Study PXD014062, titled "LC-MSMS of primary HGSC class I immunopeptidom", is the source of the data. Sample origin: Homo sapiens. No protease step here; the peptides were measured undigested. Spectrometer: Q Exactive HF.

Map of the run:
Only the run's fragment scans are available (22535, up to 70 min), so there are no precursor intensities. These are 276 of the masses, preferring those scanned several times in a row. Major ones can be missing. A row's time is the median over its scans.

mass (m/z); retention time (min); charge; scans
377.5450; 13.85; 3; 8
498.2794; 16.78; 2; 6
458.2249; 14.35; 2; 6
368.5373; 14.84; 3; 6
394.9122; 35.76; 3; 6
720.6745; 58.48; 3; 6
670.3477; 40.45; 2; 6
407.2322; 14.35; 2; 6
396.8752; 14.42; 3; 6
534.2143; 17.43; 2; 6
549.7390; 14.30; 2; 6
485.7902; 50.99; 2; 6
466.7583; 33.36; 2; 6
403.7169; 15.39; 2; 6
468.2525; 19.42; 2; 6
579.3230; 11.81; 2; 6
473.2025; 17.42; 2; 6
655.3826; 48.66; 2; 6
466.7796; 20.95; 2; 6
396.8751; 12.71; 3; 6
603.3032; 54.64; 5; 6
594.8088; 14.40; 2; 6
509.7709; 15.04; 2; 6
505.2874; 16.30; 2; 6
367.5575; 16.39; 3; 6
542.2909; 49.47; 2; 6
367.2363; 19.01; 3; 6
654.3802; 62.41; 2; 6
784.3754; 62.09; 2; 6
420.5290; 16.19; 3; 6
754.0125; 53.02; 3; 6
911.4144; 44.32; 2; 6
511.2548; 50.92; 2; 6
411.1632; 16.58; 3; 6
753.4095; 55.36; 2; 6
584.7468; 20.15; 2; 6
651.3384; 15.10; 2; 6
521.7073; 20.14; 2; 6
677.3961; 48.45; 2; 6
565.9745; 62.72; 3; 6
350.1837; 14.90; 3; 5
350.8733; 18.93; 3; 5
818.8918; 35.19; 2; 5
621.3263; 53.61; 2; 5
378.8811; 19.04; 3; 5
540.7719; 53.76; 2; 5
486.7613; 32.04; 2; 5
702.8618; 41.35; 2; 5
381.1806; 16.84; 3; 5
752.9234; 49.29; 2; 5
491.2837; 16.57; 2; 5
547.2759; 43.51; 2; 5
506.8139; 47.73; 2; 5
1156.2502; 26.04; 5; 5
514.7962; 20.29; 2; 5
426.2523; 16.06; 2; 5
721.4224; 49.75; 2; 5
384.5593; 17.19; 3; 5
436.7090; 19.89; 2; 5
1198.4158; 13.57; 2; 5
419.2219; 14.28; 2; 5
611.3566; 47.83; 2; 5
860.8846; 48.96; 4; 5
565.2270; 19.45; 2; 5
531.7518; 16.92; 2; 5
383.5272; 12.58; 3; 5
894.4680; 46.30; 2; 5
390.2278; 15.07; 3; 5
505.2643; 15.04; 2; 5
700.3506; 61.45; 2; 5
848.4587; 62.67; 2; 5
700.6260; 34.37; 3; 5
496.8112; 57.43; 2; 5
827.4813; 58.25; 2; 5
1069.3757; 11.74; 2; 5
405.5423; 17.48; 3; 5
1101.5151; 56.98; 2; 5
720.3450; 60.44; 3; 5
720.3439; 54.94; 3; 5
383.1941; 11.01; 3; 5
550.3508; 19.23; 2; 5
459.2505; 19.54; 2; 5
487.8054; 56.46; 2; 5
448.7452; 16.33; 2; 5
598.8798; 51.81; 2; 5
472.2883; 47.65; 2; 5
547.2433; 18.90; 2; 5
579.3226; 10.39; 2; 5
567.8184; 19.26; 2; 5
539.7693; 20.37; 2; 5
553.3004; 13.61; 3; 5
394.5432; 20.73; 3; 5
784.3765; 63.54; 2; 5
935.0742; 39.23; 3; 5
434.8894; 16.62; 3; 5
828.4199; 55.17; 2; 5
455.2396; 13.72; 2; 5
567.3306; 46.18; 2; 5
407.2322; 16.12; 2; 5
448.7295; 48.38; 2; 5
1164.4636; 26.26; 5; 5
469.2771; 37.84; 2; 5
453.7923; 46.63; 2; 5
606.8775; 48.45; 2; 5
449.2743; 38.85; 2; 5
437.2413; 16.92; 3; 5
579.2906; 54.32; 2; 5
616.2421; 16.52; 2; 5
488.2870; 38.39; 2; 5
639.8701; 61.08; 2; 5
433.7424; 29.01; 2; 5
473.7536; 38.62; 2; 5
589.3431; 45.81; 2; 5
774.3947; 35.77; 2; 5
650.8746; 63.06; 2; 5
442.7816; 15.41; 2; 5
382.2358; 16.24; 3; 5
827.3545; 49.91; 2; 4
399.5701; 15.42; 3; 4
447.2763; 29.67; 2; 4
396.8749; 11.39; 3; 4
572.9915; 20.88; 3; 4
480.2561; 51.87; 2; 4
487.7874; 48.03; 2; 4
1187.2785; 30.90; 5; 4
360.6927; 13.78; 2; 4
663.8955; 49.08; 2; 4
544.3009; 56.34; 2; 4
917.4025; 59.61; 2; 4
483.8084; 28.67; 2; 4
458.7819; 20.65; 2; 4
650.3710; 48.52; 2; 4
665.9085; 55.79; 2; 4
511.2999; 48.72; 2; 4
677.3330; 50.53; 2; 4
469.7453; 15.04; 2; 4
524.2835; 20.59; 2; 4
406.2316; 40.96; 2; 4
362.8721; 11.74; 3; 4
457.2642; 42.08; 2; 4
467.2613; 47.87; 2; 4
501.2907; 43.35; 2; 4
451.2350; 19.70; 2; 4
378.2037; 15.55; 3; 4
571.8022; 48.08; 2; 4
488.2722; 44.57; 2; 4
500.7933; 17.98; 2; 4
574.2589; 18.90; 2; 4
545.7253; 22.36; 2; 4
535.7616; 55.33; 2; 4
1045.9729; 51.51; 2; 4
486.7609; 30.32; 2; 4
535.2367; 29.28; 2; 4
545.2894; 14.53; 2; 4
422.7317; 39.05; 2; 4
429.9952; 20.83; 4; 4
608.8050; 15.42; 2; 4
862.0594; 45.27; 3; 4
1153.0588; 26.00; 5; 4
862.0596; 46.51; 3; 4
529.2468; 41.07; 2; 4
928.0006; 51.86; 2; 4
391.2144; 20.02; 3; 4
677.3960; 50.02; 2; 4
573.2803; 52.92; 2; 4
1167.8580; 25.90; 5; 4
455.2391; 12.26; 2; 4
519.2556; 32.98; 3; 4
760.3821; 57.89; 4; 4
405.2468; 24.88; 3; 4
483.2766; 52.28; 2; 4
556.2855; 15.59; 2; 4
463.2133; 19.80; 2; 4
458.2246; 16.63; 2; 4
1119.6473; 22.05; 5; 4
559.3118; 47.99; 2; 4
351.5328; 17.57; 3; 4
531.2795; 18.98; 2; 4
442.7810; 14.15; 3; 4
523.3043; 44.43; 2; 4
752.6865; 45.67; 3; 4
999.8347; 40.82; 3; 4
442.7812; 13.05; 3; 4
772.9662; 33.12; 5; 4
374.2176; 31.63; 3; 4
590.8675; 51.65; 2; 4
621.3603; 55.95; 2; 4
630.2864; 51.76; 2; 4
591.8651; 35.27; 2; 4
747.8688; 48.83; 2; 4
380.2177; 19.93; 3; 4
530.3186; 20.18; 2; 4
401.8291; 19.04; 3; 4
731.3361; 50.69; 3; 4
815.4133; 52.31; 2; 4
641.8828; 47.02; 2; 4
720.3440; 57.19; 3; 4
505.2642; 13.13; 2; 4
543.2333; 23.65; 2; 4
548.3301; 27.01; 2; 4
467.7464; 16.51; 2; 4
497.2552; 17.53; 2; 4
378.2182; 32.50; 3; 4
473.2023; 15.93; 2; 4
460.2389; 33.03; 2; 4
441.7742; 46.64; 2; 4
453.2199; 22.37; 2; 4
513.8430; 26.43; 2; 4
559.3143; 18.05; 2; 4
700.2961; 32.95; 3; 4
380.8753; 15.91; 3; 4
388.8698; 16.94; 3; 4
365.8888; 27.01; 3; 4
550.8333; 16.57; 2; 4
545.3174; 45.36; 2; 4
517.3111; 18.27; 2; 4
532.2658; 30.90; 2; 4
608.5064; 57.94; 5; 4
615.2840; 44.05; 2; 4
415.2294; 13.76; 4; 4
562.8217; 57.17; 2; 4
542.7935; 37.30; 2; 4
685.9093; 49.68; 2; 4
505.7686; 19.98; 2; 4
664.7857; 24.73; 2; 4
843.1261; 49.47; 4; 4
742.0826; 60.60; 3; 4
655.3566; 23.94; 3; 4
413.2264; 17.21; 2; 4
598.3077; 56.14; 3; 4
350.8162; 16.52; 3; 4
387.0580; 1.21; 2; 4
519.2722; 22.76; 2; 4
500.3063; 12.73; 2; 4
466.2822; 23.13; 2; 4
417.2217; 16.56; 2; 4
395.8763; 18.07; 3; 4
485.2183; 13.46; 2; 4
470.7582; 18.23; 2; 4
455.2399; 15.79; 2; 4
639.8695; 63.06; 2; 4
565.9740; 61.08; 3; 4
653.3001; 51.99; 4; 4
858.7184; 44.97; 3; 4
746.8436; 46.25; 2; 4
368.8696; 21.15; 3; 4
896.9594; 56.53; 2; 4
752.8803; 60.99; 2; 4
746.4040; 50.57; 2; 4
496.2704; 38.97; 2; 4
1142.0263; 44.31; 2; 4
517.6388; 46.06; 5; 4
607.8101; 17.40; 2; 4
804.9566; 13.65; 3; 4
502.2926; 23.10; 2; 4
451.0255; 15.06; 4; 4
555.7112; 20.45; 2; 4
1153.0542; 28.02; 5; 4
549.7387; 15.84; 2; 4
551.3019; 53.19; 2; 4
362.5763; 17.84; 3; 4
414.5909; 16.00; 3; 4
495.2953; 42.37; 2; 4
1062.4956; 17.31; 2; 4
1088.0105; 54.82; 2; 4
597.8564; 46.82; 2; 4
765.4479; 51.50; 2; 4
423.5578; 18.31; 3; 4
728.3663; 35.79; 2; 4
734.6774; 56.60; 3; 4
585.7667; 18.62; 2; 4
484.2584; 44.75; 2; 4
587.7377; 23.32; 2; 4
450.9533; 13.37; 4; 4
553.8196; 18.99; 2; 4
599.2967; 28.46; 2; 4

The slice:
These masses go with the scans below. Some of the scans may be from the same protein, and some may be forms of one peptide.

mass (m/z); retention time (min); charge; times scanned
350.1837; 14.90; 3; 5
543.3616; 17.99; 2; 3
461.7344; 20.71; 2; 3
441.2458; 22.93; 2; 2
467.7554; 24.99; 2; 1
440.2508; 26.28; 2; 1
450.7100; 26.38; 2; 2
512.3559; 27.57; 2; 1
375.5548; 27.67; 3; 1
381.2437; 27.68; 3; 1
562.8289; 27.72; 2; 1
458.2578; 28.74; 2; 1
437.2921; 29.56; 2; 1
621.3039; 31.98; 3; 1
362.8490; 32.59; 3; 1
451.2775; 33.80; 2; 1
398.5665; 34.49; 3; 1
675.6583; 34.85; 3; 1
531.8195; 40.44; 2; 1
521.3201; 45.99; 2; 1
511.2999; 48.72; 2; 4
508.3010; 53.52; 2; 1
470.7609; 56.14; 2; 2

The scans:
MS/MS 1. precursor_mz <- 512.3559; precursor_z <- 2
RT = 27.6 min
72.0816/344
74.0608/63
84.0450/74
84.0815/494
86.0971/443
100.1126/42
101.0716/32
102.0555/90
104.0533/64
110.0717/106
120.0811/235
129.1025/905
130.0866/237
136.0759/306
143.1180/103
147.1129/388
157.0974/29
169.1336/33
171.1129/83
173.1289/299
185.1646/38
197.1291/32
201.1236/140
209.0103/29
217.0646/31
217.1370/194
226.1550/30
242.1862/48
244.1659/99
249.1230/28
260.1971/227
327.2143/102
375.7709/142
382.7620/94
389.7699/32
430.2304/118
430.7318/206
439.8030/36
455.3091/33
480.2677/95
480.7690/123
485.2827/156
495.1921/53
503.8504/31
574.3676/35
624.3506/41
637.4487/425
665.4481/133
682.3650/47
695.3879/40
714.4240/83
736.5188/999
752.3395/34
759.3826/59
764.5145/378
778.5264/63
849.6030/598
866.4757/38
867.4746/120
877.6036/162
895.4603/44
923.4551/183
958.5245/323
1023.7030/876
Putative peptide: AVRKPIVLK [0.99]
Peak identities:
imm. V: 72.0816
imm. K-NH3: 84.0815
imm. L/I: 86.0971
y1-H2O+: 129.1025
y1-NH3+: 130.0866
a2+: 143.1180
y1+: 147.1129
b2+: 171.1129
y2-H2O+: 242.1862
y2+: 260.1971
b3+: 327.2143
b7++: 382.7620
b4+: 455.3091
a6+: 637.4487
b6+: 665.4481
a7+: 736.5188
b7+: 764.5145
a8+: 849.6030
b8+: 877.6036
parent+: 1023.7030

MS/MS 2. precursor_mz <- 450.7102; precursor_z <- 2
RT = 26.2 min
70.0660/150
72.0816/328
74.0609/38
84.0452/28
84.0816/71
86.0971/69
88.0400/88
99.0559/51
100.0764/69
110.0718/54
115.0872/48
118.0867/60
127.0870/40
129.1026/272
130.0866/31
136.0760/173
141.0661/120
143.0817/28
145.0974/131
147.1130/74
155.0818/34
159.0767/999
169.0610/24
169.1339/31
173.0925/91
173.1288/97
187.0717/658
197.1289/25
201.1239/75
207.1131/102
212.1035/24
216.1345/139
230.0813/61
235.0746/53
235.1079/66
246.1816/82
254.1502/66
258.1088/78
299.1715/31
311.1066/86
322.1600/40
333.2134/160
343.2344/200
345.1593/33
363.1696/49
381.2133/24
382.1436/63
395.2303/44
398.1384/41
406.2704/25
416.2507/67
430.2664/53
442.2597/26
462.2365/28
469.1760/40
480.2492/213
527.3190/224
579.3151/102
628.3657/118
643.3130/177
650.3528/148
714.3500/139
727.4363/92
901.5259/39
Putative peptide: DAAYM(ox)SKV [0.99]
Peak identities:
imm. V: 72.0816
imm. K-NH3: 84.0816
a1+: 88.0400
y1-H2O+: 100.0764
int AA-CO: 115.0872
y1+: 118.0867
imm. Y: 136.0760
int AA: 143.0817
a2+: 159.0767
b2-H2O+: 169.0610
b2+: 187.0717
int AY-CO: 207.1131
int SK: 216.1345
int M(ox)S: 235.0746
int AY: 235.1079
y2+: 246.1816
b3+: 258.1088
int YM(ox): 311.1066
y5++: 322.1600
y3+: 333.2134
int M(ox)SK-H2O: 345.1593
int M(ox)SK: 363.1696
int AYM(ox): 382.1436
int YM(ox)S: 398.1384
y4-CH4SO+: 416.2507
y4-H2O+: 462.2365
int AYM(ox)S: 469.1760
y4+: 480.2492
y5-CH4SO+: 579.3151
y5+: 643.3130
y6-CH4SO+: 650.3528
y6+: 714.3500

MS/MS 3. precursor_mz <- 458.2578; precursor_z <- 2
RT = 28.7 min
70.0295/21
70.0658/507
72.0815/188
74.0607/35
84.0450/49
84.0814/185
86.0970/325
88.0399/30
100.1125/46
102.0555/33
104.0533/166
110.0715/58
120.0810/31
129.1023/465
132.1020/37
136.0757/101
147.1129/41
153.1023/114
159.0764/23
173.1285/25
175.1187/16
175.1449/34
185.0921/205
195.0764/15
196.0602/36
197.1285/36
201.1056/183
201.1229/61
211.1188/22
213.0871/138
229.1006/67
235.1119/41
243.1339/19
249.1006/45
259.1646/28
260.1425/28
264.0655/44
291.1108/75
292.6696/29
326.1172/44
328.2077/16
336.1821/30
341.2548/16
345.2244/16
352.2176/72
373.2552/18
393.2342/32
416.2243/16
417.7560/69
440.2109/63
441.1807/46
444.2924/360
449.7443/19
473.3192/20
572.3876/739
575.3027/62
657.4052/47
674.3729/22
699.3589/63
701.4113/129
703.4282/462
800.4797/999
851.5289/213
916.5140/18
Putative peptide: DPMKARVV [0.99]
Peak identities:
imm. P: 70.0658
imm. V: 72.0815
imm. K-NH3: 84.0814
a1+: 88.0399
imm. M: 104.0533
a2+: 185.0921
b2-H2O+: 195.0764
int PM-CO: 201.1056
b2+: 213.0871
int PM: 229.1006
int MK: 260.1425
b3-H2O+: 326.1172
y6++: 352.2176
y3+: 373.2552
y4+: 444.2924
parent-NH3++: 449.7443
y5+: 572.3876
b6+: 699.3589
y6+: 703.4282
y7+: 800.4797

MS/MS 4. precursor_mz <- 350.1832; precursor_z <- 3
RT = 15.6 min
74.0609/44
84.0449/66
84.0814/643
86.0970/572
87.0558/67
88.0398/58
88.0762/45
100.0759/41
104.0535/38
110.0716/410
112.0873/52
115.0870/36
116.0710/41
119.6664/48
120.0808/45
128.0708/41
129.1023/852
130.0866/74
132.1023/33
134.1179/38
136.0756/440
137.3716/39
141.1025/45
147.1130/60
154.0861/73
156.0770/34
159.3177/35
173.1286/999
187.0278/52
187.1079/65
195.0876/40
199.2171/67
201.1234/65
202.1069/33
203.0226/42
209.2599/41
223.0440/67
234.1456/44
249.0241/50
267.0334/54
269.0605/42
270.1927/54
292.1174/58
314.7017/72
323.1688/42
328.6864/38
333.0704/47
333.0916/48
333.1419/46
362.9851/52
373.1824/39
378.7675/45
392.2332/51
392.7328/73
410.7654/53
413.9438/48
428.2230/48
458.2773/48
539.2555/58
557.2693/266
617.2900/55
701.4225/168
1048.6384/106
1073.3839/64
Putative peptide: not identified

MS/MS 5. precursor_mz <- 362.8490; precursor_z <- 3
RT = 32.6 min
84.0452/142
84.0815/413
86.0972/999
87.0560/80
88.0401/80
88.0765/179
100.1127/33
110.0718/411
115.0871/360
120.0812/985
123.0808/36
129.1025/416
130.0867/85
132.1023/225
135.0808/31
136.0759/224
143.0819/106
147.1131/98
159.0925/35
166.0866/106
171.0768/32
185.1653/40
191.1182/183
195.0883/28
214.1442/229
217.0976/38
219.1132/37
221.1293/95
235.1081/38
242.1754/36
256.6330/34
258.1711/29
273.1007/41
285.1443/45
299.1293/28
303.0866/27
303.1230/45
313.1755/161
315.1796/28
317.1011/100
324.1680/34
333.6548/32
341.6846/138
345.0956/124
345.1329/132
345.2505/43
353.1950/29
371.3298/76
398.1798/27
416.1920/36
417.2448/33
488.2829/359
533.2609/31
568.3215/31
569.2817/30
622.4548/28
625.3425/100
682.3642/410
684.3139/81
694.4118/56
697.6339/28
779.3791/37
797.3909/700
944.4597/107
Putative peptide: AAFDGHAREL [0.99]
Peak identities:
imm. E-H2O: 84.0452
imm. L/I: 86.0972
imm. D: 88.0401
imm. H: 110.0718
a2+: 115.0871
imm. F: 120.0812
y1+: 132.1023
b2+: 143.0819
int AF-CO: 191.1182
int GH: 195.0883
int AF: 219.1132
y5++: 313.1755
y6++: 341.6846
y3+: 417.2448
y4+: 488.2829
y5+: 625.3425
y6+: 682.3642
y7-H2O+: 779.3791
y7+: 797.3909
y8+: 944.4597

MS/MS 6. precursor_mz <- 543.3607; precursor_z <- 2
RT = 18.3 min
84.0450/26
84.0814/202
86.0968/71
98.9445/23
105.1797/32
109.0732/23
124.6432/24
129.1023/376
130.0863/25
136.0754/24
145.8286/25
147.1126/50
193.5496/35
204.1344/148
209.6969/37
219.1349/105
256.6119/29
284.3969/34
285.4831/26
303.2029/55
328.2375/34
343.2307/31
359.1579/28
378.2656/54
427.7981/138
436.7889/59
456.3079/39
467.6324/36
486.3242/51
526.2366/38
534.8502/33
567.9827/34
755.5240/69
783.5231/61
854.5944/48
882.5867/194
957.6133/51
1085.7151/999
Putative peptide: KRKSVLAVGK [0.85]
Peak identities:
imm. K-NH3: 84.0814
imm. L/I: 86.0968
y1-H2O+: 129.1023
y1-NH3+: 130.0863
y1+: 147.1126
y2+: 204.1344
y3+: 303.2029
parent-NH3++: 534.8502
a7+: 755.5240
b7+: 783.5231
a8+: 854.5944
b8+: 882.5867
y9+: 957.6133
parent+: 1085.7151

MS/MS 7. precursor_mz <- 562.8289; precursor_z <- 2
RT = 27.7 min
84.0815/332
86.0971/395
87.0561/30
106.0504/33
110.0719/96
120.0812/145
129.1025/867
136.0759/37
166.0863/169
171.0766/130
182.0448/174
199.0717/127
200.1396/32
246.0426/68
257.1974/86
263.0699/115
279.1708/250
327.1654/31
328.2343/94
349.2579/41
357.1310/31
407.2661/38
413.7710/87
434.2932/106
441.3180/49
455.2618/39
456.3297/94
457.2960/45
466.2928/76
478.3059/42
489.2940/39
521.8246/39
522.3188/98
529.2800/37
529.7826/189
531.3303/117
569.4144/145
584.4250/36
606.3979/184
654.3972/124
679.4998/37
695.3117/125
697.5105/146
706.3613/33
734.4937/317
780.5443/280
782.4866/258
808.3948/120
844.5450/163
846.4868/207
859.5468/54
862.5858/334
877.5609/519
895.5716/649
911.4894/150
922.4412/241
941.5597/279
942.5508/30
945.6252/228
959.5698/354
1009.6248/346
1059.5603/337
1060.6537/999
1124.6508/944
Putative peptide: DM(ox)KKKAKLF [0.99]
Peak identities:
imm. K-NH3: 84.0815
imm. L/I: 86.0971
imm. F: 120.0812
y1+: 166.0863
b2-CH4SO+: 199.0717
b2+: 263.0699
y2+: 279.1708
b3-CH4SO+: 327.1654
int KKA: 328.2343
y3+: 407.2661
int KAKL: 441.3180
b4-CH4SO+: 455.2618
int KKKA: 456.3297
y4+: 478.3059
y5+: 606.3979
b6-CH4SO+: 654.3972
y6+: 734.4937
b7-CH4SO+: 782.4866
b7+: 846.4868
y7+: 862.5858
b8-CH4SO+: 895.5716
b8-H2O+: 941.5597
b8-NH3+: 942.5508
y8-CH4SO+: 945.6252
b8+: 959.5698
y8+: 1009.6248
parent+: 1124.6508

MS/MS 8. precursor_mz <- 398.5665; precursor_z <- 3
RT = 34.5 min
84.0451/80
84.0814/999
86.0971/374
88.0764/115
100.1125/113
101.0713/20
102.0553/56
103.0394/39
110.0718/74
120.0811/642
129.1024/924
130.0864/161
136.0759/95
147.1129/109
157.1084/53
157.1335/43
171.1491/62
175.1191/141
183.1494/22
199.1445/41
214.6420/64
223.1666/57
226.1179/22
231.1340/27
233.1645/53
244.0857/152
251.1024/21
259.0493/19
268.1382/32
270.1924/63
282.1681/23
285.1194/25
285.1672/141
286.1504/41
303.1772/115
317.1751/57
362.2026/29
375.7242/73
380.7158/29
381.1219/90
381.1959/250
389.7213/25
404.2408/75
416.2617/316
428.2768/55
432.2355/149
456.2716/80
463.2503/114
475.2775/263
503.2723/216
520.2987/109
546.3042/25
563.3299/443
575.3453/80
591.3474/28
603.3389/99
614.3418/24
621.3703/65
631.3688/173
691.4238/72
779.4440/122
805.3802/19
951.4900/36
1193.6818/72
Putative peptide: RQFAKFLQR [0.99]
Peak identities:
imm. Q-NH3: 84.0451
imm. K-NH3: 84.0814
imm. L/I: 86.0971
imm. Q: 101.0713
imm. F: 120.0811
y1-H2O+: 157.1084
y1+: 175.1191
b2-NH3+: 268.1382
y4++: 282.1681
b2+: 285.1672
y2-NH3+: 286.1504
y2+: 303.1772
b6-H2O++: 380.7158
b6++: 389.7213
a3+: 404.2408
y3+: 416.2617
b3+: 432.2355
a4+: 475.2775
b4+: 503.2723
y4-NH3+: 546.3042
y4+: 563.3299
b5-NH3+: 614.3418
b5+: 631.3688
y5+: 691.4238

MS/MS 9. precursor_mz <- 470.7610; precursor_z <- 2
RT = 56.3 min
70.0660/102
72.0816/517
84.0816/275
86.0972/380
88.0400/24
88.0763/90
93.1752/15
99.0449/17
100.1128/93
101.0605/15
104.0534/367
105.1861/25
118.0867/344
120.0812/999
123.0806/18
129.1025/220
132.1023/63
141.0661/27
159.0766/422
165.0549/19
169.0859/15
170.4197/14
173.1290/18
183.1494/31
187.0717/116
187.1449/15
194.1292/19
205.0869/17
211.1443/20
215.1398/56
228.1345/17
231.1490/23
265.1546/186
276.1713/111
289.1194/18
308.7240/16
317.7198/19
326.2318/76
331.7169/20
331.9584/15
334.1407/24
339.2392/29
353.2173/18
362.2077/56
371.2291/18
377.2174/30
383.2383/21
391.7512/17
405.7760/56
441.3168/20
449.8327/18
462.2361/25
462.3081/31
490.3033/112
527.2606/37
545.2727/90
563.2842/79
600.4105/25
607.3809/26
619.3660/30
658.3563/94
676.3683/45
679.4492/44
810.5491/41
Putative peptide: DAFKTLFV [0.99]
Peak identities:
imm. V: 72.0816
imm. K-NH3: 84.0816
imm. L/I: 86.0972
a1+: 88.0400
y1+: 118.0867
imm. F: 120.0812
a2+: 159.0766
b2+: 187.0717
int TL-CO: 187.1449
int TL: 215.1398
y2+: 265.1546
int FK: 276.1713
b3+: 334.1407
int TLF: 362.2077
int FKT: 377.2174
b4+: 462.2361
int FKTL: 490.3033
b5-H2O+: 545.2727
b5+: 563.2842
y5+: 607.3809
b6-H2O+: 658.3563
b6+: 676.3683

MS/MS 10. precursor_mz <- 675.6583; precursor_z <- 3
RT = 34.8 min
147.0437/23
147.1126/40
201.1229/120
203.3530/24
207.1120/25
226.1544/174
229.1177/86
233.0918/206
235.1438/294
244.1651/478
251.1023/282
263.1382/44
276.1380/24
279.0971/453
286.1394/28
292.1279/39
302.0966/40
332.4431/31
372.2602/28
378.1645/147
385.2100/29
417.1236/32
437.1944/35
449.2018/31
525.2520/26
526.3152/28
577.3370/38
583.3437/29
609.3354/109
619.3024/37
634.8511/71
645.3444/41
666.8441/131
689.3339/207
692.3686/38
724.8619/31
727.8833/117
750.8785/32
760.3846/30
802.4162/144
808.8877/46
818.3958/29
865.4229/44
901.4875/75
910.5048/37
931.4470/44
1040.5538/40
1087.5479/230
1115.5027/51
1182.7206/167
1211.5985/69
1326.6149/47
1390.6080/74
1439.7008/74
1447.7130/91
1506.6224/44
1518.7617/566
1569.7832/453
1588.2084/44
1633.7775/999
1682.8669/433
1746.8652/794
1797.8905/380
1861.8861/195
Putative peptide: YDLDADDINSRVEM(ox)KPK [0.99]
Peak identities:
y1+: 147.1126
int DL-CO: 201.1229
y2-H2O+: 226.1544
int DL: 229.1177
y2+: 244.1651
a2+: 251.1023
int M(ox)K: 276.1380
b2+: 279.0971
int DAD: 302.0966
y3+: 372.2602
int DADD: 417.1236
y10-CH4SO++: 577.3370
y10++: 609.3354
y11-CH4SO++: 634.8511
y11++: 666.8441
y13-H2O++: 750.8785
y14-NH3++: 808.8877
y15-NH3++: 865.4229
y16++: 931.4470
y9-NH3+: 1087.5479
y12+: 1447.7130
y13+: 1518.7617
y14-CH4SO+: 1569.7832
y14+: 1633.7775
y15-CH4SO+: 1682.8669
y15+: 1746.8652
y16-CH4SO+: 1797.8905
y16+: 1861.8861

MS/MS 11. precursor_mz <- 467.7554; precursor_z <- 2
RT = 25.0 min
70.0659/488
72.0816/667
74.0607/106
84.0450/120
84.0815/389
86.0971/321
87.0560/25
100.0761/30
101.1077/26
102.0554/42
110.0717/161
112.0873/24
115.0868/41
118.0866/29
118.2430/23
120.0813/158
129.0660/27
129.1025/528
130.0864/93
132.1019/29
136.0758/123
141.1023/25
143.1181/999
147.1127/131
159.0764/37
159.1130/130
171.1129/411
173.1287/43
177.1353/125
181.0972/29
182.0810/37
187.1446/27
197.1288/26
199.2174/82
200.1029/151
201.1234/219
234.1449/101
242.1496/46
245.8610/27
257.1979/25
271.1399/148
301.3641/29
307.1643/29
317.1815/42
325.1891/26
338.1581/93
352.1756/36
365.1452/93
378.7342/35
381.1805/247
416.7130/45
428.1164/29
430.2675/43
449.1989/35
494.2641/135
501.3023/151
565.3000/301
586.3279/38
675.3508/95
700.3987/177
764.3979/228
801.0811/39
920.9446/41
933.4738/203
Putative peptide: AVAQAIM(ox)SK [0.99]
Peak identities:
imm. V: 72.0816
imm. Q-NH3: 84.0450
imm. K-NH3: 84.0815
imm. L/I: 86.0971
imm. K: 101.1077
y1-H2O+: 129.1025
y1-NH3+: 130.0864
a2+: 143.1181
y1+: 147.1127
b2+: 171.1129
int AQ: 200.1029
y2+: 234.1449
b3+: 242.1496
int AQA: 271.1399
y3-CH4SO+: 317.1815
y3+: 381.1805
y4-CH4SO+: 430.2675
y4+: 494.2641
y5-CH4SO+: 501.3023
y5+: 565.3000
y6-H2O+: 675.3508
y7-CH4SO+: 700.3987
y7+: 764.3979

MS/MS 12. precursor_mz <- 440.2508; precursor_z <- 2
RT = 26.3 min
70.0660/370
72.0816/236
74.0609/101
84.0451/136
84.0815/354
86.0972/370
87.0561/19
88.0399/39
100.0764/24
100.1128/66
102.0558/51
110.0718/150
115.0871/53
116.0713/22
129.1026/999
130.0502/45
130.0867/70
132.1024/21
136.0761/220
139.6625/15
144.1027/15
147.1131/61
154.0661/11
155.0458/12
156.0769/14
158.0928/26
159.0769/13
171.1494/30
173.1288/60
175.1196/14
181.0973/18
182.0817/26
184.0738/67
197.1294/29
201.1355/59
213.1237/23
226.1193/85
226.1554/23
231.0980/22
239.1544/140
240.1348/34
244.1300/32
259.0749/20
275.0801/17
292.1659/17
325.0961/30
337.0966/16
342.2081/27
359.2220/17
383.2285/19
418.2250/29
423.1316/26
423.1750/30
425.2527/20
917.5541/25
Putative peptide: unknown

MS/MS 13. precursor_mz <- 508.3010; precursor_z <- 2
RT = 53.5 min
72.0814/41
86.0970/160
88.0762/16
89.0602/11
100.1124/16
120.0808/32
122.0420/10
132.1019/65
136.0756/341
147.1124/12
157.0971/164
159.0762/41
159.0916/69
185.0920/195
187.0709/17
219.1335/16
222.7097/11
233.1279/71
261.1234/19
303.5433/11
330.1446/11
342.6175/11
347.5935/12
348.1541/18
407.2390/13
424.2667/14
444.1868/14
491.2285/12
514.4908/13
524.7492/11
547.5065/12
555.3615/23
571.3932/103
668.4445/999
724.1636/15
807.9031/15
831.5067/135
Putative peptide: SPYPGLRLI [0.99]
Peak identities:
imm. L/I: 86.0970
y1+: 132.1019
imm. Y: 136.0756
a2+: 157.0971
b2+: 185.0920
int PY-CO: 233.1279
int PY: 261.1234
b3-H2O+: 330.1446
b3+: 348.1541
int PGLR: 424.2667
y5+: 571.3932
y6+: 668.4445
y7+: 831.5067

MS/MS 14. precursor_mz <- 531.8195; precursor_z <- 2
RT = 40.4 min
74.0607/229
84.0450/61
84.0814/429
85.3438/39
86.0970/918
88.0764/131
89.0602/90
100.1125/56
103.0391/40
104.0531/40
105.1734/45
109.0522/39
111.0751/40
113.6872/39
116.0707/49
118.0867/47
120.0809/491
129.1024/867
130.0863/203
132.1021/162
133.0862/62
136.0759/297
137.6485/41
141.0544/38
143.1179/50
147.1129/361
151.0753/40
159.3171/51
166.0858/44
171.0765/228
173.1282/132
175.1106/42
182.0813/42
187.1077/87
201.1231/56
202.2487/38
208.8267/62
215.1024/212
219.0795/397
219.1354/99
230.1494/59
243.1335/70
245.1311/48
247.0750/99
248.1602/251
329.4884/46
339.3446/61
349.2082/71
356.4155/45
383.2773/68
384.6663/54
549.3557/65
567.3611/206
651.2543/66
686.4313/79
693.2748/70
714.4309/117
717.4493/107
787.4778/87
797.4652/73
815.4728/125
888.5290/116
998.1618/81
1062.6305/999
Putative peptide: KPKVNFTTK [0.98]
Peak identities:
imm. T: 74.0607
imm. K-NH3: 84.0814
imm. F: 120.0809
y1-H2O+: 129.1024
y1-NH3+: 130.0863
y1+: 147.1129
y2-H2O+: 230.1494
y2+: 248.1602
y3+: 349.2082
b5-H2O+: 549.3557
b5+: 567.3611
a6+: 686.4313
b6+: 714.4309
a7+: 787.4778
b7-H2O+: 797.4652
b7+: 815.4728
parent+: 1062.6305

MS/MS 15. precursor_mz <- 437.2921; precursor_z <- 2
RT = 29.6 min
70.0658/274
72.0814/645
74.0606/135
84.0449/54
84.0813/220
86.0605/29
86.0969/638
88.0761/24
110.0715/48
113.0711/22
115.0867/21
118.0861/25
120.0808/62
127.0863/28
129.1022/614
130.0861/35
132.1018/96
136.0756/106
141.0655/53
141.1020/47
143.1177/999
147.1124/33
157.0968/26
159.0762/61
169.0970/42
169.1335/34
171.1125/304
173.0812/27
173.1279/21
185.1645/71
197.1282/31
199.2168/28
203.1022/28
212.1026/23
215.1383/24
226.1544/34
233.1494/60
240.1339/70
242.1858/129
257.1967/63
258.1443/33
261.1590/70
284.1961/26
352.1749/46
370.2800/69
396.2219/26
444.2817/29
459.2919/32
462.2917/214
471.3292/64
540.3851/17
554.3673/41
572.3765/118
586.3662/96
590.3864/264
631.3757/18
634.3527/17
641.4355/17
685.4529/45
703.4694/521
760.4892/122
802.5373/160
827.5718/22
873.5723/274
Putative peptide: AVLKKTTL [0.99]
Peak identities:
imm. V: 72.0814
imm. T: 74.0606
imm. K-NH3: 84.0813
imm. L/I: 86.0969
y1+: 132.1018
a2+: 143.1177
b2+: 171.1125
int TT: 203.1022
y2-H2O+: 215.1383
y2+: 233.1494
int LK: 242.1858
int KK: 257.1967
b3+: 284.1961
int LKK: 370.2800
y4-H2O+: 444.2817
int KKTT: 459.2919
y4+: 462.2917
int LKKT: 471.3292
b5+: 540.3851
y5-H2O+: 572.3765
y5+: 590.3864
b6+: 641.4355
y6-H2O+: 685.4529
y6+: 703.4694
y7+: 802.5373
parent+: 873.5723

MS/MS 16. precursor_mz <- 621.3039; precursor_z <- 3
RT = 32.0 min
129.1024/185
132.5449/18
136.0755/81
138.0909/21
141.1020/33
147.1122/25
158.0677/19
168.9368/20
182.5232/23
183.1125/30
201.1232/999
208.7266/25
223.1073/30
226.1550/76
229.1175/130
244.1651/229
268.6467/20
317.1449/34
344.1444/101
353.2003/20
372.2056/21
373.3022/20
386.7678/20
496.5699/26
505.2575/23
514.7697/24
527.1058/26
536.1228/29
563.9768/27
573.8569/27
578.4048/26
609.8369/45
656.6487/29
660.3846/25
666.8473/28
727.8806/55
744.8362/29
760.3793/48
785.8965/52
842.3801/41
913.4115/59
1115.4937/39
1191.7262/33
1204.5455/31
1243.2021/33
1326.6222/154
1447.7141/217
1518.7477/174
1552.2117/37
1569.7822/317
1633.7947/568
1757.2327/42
Compared with scan 10, this peptide measures about 163.06 Da lighter. The peaks in common include that scan's y1+, y2+, y11++, y12+ and y13+.
Putative peptide: DLDADDINSRVEM(ox)KPK [0.90]
Peak identities:
y1-H2O+: 129.1024
y1+: 147.1122
a2+: 201.1232
y2-H2O+: 226.1550
b2+: 229.1175
y2+: 244.1651
b3+: 344.1444
y11++: 666.8473
b10+: 1115.4937
y12+: 1447.7141
y13+: 1518.7477
y14-CH4SO+: 1569.7822

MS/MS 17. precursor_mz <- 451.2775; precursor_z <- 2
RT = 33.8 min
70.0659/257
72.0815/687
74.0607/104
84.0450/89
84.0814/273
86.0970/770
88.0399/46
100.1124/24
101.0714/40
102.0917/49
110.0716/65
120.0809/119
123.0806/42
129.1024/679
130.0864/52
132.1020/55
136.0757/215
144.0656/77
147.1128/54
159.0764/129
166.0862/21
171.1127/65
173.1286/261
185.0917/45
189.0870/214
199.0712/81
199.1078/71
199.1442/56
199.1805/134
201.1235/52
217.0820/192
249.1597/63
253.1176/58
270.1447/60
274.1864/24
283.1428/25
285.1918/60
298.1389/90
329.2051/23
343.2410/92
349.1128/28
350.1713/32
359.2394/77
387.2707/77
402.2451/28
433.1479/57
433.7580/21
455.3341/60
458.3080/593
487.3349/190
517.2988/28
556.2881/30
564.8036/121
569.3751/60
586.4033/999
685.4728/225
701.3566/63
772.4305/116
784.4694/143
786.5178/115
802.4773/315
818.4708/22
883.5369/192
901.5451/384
Putative peptide: DTVKALRV [0.99]
Peak identities:
imm. V: 72.0815
imm. T: 74.0607
imm. K-NH3: 84.0814
imm. L/I: 86.0970
a1+: 88.0399
int TV-CO: 173.1286
a2+: 189.0870
b2-H2O+: 199.0712
int TV: 201.1235
b2+: 217.0820
y2+: 274.1864
y5-NH3++: 285.1918
b3-H2O+: 298.1389
y6++: 343.2410
y3+: 387.2707
y4+: 458.3080
y5-NH3+: 569.3751
y5+: 586.4033
y6+: 685.4728
b7+: 784.4694
y7+: 786.5178
parent+: 901.5451

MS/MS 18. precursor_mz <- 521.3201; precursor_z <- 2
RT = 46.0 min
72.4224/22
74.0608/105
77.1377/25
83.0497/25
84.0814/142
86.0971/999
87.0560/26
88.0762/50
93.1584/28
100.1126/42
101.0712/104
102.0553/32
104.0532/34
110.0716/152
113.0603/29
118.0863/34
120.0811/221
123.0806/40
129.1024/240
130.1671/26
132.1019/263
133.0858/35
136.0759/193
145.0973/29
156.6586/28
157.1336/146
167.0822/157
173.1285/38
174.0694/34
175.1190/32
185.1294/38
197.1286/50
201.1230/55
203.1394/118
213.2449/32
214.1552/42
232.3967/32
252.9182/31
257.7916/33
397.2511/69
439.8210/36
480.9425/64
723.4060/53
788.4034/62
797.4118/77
Putative peptide: no reliable match

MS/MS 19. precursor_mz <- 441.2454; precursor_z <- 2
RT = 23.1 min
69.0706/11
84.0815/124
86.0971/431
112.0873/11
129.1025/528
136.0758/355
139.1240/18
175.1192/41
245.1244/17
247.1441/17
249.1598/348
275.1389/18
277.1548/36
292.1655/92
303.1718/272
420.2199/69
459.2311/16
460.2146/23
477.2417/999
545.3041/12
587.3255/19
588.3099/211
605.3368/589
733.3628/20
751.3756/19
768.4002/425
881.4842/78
Putative peptide: IYKGGTSR [0.99]
Peak identities:
imm. K-NH3: 84.0815
imm. L/I: 86.0971
imm. R-NH3: 112.0873
imm. Y: 136.0758
y1+: 175.1192
y2-NH3+: 245.1244
a2+: 249.1598
b2+: 277.1548
int YK: 292.1655
y6++: 303.1718
y4+: 420.2199
y5-H2O+: 459.2311
y5-NH3+: 460.2146
y5+: 477.2417
y6-H2O+: 587.3255
y6-NH3+: 588.3099
y6+: 605.3368
y7-NH3+: 751.3756
y7+: 768.4002
parent+: 881.4842

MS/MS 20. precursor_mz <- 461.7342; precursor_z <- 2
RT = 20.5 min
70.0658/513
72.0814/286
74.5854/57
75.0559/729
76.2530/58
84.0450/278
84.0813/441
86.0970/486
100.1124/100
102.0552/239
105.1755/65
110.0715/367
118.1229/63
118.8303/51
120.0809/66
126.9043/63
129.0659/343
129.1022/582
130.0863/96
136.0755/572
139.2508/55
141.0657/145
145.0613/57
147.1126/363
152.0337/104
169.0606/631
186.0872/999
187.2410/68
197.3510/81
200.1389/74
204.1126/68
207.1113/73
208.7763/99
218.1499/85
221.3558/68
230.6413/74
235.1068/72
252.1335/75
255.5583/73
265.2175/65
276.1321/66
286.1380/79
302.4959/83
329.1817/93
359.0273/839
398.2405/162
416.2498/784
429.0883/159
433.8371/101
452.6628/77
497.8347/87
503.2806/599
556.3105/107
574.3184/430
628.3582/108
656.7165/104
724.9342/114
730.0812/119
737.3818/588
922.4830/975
Putative peptide: GQYASPTAK [0.99]
Peak identities:
imm. P: 70.0658
imm. Q-NH3: 84.0450
imm. K-NH3: 84.0813
y1-H2O+: 129.1022
y1-NH3+: 130.0863
imm. Y: 136.0755
y1+: 147.1126
b2-NH3+: 169.0606
b2+: 186.0872
y2-H2O+: 200.1389
int YA-CO: 207.1113
y2+: 218.1499
int YA: 235.1068
int SPT: 286.1380
y4-H2O+: 398.2405
y4+: 416.2498
y5+: 503.2806
y6-H2O+: 556.3105
y6+: 574.3184
y7+: 737.3818

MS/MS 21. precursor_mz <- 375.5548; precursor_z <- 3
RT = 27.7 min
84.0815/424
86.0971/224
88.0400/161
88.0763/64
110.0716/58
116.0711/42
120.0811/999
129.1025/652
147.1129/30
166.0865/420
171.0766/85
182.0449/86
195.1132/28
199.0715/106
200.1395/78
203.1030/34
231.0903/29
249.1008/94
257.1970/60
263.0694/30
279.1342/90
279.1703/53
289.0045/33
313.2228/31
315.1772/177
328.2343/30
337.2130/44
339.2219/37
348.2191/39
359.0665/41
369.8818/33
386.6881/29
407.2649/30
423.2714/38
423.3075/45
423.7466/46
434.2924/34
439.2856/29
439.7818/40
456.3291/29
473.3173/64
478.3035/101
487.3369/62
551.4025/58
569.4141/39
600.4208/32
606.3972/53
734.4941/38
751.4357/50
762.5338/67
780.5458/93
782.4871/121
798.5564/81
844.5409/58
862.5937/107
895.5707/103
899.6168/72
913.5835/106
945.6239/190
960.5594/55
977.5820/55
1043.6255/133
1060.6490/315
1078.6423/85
The same neutral mass as scan 7, at another charge and at about the same time. The peaks in common include scan 7's b2+, y1+, y2+, y3+, y4+, y5+, y6+ and y7+.
Putative peptide: DM(ox)KKKAKLF [0.99]
Peak identities:
imm. K-NH3: 84.0815
imm. L/I: 86.0971
a1+: 88.0400
imm. F: 120.0811
y1+: 166.0865
b2-CH4SO+: 199.0715
b2+: 263.0694
y2+: 279.1703
int AKL: 313.2228
b5-H2O++: 315.1772
int KKA: 328.2343
y8+++: 337.2130
parent-NH3+++: 369.8818
y3+: 407.2649
b7++: 423.7466
int KKKA: 456.3291
y4+: 478.3035
y5+: 606.3972
y6+: 734.4941
b7-CH4SO+: 782.4871
y7+: 862.5937
b8-CH4SO+: 895.5707
y8-CH4SO+: 945.6239

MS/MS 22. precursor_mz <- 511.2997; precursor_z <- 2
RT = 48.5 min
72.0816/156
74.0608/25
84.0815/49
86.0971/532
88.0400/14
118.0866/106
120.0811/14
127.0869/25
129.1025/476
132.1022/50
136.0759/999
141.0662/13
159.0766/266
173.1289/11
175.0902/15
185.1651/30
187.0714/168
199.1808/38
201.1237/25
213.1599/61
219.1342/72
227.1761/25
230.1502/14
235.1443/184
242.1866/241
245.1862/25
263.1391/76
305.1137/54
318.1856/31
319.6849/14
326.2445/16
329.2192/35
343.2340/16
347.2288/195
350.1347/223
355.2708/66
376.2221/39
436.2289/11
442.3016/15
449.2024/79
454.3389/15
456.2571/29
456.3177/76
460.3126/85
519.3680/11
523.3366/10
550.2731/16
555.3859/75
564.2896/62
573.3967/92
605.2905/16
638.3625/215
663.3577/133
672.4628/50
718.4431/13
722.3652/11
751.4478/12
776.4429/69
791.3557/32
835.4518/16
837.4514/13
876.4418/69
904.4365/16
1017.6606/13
Putative peptide: DAYVILKTV [0.99]
Peak identities:
imm. V: 72.0816
imm. T: 74.0608
imm. K-NH3: 84.0815
imm. L/I: 86.0971
a1+: 88.0400
y1+: 118.0866
imm. Y: 136.0759
a2+: 159.0766
int VI-CO: 185.1651
b2+: 187.0714
int IL-CO: 199.1808
y2-H2O+: 201.1237
int VI: 213.1599
y2+: 219.1342
int IL: 227.1761
int KT: 230.1502
int YV-CO: 235.1443
int LK: 242.1866
int YV: 263.1391
int VIL: 326.2445
y3-H2O+: 329.2192
int LKT: 343.2340
y3+: 347.2288
b3+: 350.1347
int ILK: 355.2708
int YVI: 376.2221
y4-H2O+: 442.3016
b4+: 449.2024
int VILK: 454.3389
int ILKT: 456.3177
y4+: 460.3126
y5-H2O+: 555.3859
y5+: 573.3967
y6+: 672.4628

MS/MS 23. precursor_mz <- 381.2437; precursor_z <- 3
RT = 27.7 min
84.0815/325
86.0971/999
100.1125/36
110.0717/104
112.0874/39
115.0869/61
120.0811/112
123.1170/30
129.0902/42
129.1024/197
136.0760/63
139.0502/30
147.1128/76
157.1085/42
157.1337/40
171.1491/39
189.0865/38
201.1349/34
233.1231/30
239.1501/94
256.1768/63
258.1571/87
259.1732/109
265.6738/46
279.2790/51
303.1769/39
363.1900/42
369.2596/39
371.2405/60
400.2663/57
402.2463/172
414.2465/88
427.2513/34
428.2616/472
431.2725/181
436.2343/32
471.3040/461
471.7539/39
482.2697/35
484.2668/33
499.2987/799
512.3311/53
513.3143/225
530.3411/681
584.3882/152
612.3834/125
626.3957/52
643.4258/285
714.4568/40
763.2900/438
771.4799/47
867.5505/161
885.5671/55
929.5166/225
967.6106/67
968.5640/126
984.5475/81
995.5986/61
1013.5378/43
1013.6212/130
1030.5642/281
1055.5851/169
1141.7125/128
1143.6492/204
Putative peptide: RTLGAIVRQK [0.99]
Peak identities:
imm. K-NH3: 84.0815
imm. L/I: 86.0971
imm. R-NH3: 112.0874
y1-H2O+: 129.1024
y1+: 147.1128
int VR: 256.1768
b2+: 258.1571
y4++: 265.6738
int IVR: 369.2596
b3+: 371.2405
a4+: 400.2663
y3-NH3+: 414.2465
b4+: 428.2616
y3+: 431.2725
a5+: 471.3040
b5-NH3+: 482.2697
b5+: 499.2987
y4-H2O+: 512.3311
y4-NH3+: 513.3143
y4+: 530.3411
a6+: 584.3882
b6+: 612.3834
y5-NH3+: 626.3957
y5+: 643.4258
y6+: 714.4568
y7+: 771.4799
b8+: 867.5505
y9-H2O+: 967.6106
parent+: 1141.7125

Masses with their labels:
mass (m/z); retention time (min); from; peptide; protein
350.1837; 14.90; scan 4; not assigned; -
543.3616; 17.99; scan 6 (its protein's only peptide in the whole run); KRKSVLAVGK; TMEM132B (rests on one peptide)
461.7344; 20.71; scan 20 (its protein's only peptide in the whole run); GQYASPTAK; C4A (or a close relative) (rests on one peptide)
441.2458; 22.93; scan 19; IYKGGTSR; GSN
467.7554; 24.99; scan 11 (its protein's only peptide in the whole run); AVAQAIM(ox)SK; GGT5 (rests on one peptide)
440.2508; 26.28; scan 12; not assigned; -
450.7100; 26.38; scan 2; DAAYM(ox)SKV; KRT7 (or a close relative)
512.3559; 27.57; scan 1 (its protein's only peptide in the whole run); AVRKPIVLK; CDCA5 (rests on one peptide)
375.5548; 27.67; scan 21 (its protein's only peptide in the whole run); DM(ox)KKKAKLF; ABLIM1 (rests on one peptide)
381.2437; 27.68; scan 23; RTLGAIVRQK; HSD17B4
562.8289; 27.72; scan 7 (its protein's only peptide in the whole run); DM(ox)KKKAKLF; ABLIM1 (rests on one peptide)
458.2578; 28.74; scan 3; DPMKARVV; SRP9
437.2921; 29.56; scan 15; AVLKKTTL; EMC1
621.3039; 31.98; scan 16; DLDADDINSRVEM(ox)KPK; AQP1
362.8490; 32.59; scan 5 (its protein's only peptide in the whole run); AAFDGHAREL; ITPRIPL2 (rests on one peptide)
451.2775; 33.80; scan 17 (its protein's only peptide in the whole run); DTVKALRV; CD14 (rests on one peptide)
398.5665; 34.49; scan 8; RQFAKFLQR; MYO1F
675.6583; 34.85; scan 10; YDLDADDINSRVEM(ox)KPK; AQP1
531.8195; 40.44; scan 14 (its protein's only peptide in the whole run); KPKVNFTTK; SLFN14 (rests on one peptide)
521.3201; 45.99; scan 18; not assigned; -
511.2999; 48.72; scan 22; DAYVILKTV; GSN
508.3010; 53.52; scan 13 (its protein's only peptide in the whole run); SPYPGLRLI; SMPD1 (rests on one peptide)
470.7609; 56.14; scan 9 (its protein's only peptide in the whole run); DAFKTLFV; SNRNP70 (rests on one peptide)

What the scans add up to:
- Scans 10 and 16: 2 peptides of Aquaporin-1 (AQP1, P29972). These scans cover residues 253-269 of its 269 residues.
- Scans 19 and 22: 2 peptides of Gelsolin (GSN, P06396). These scans cover residues 93-101 and 546-553 of its 782 residues.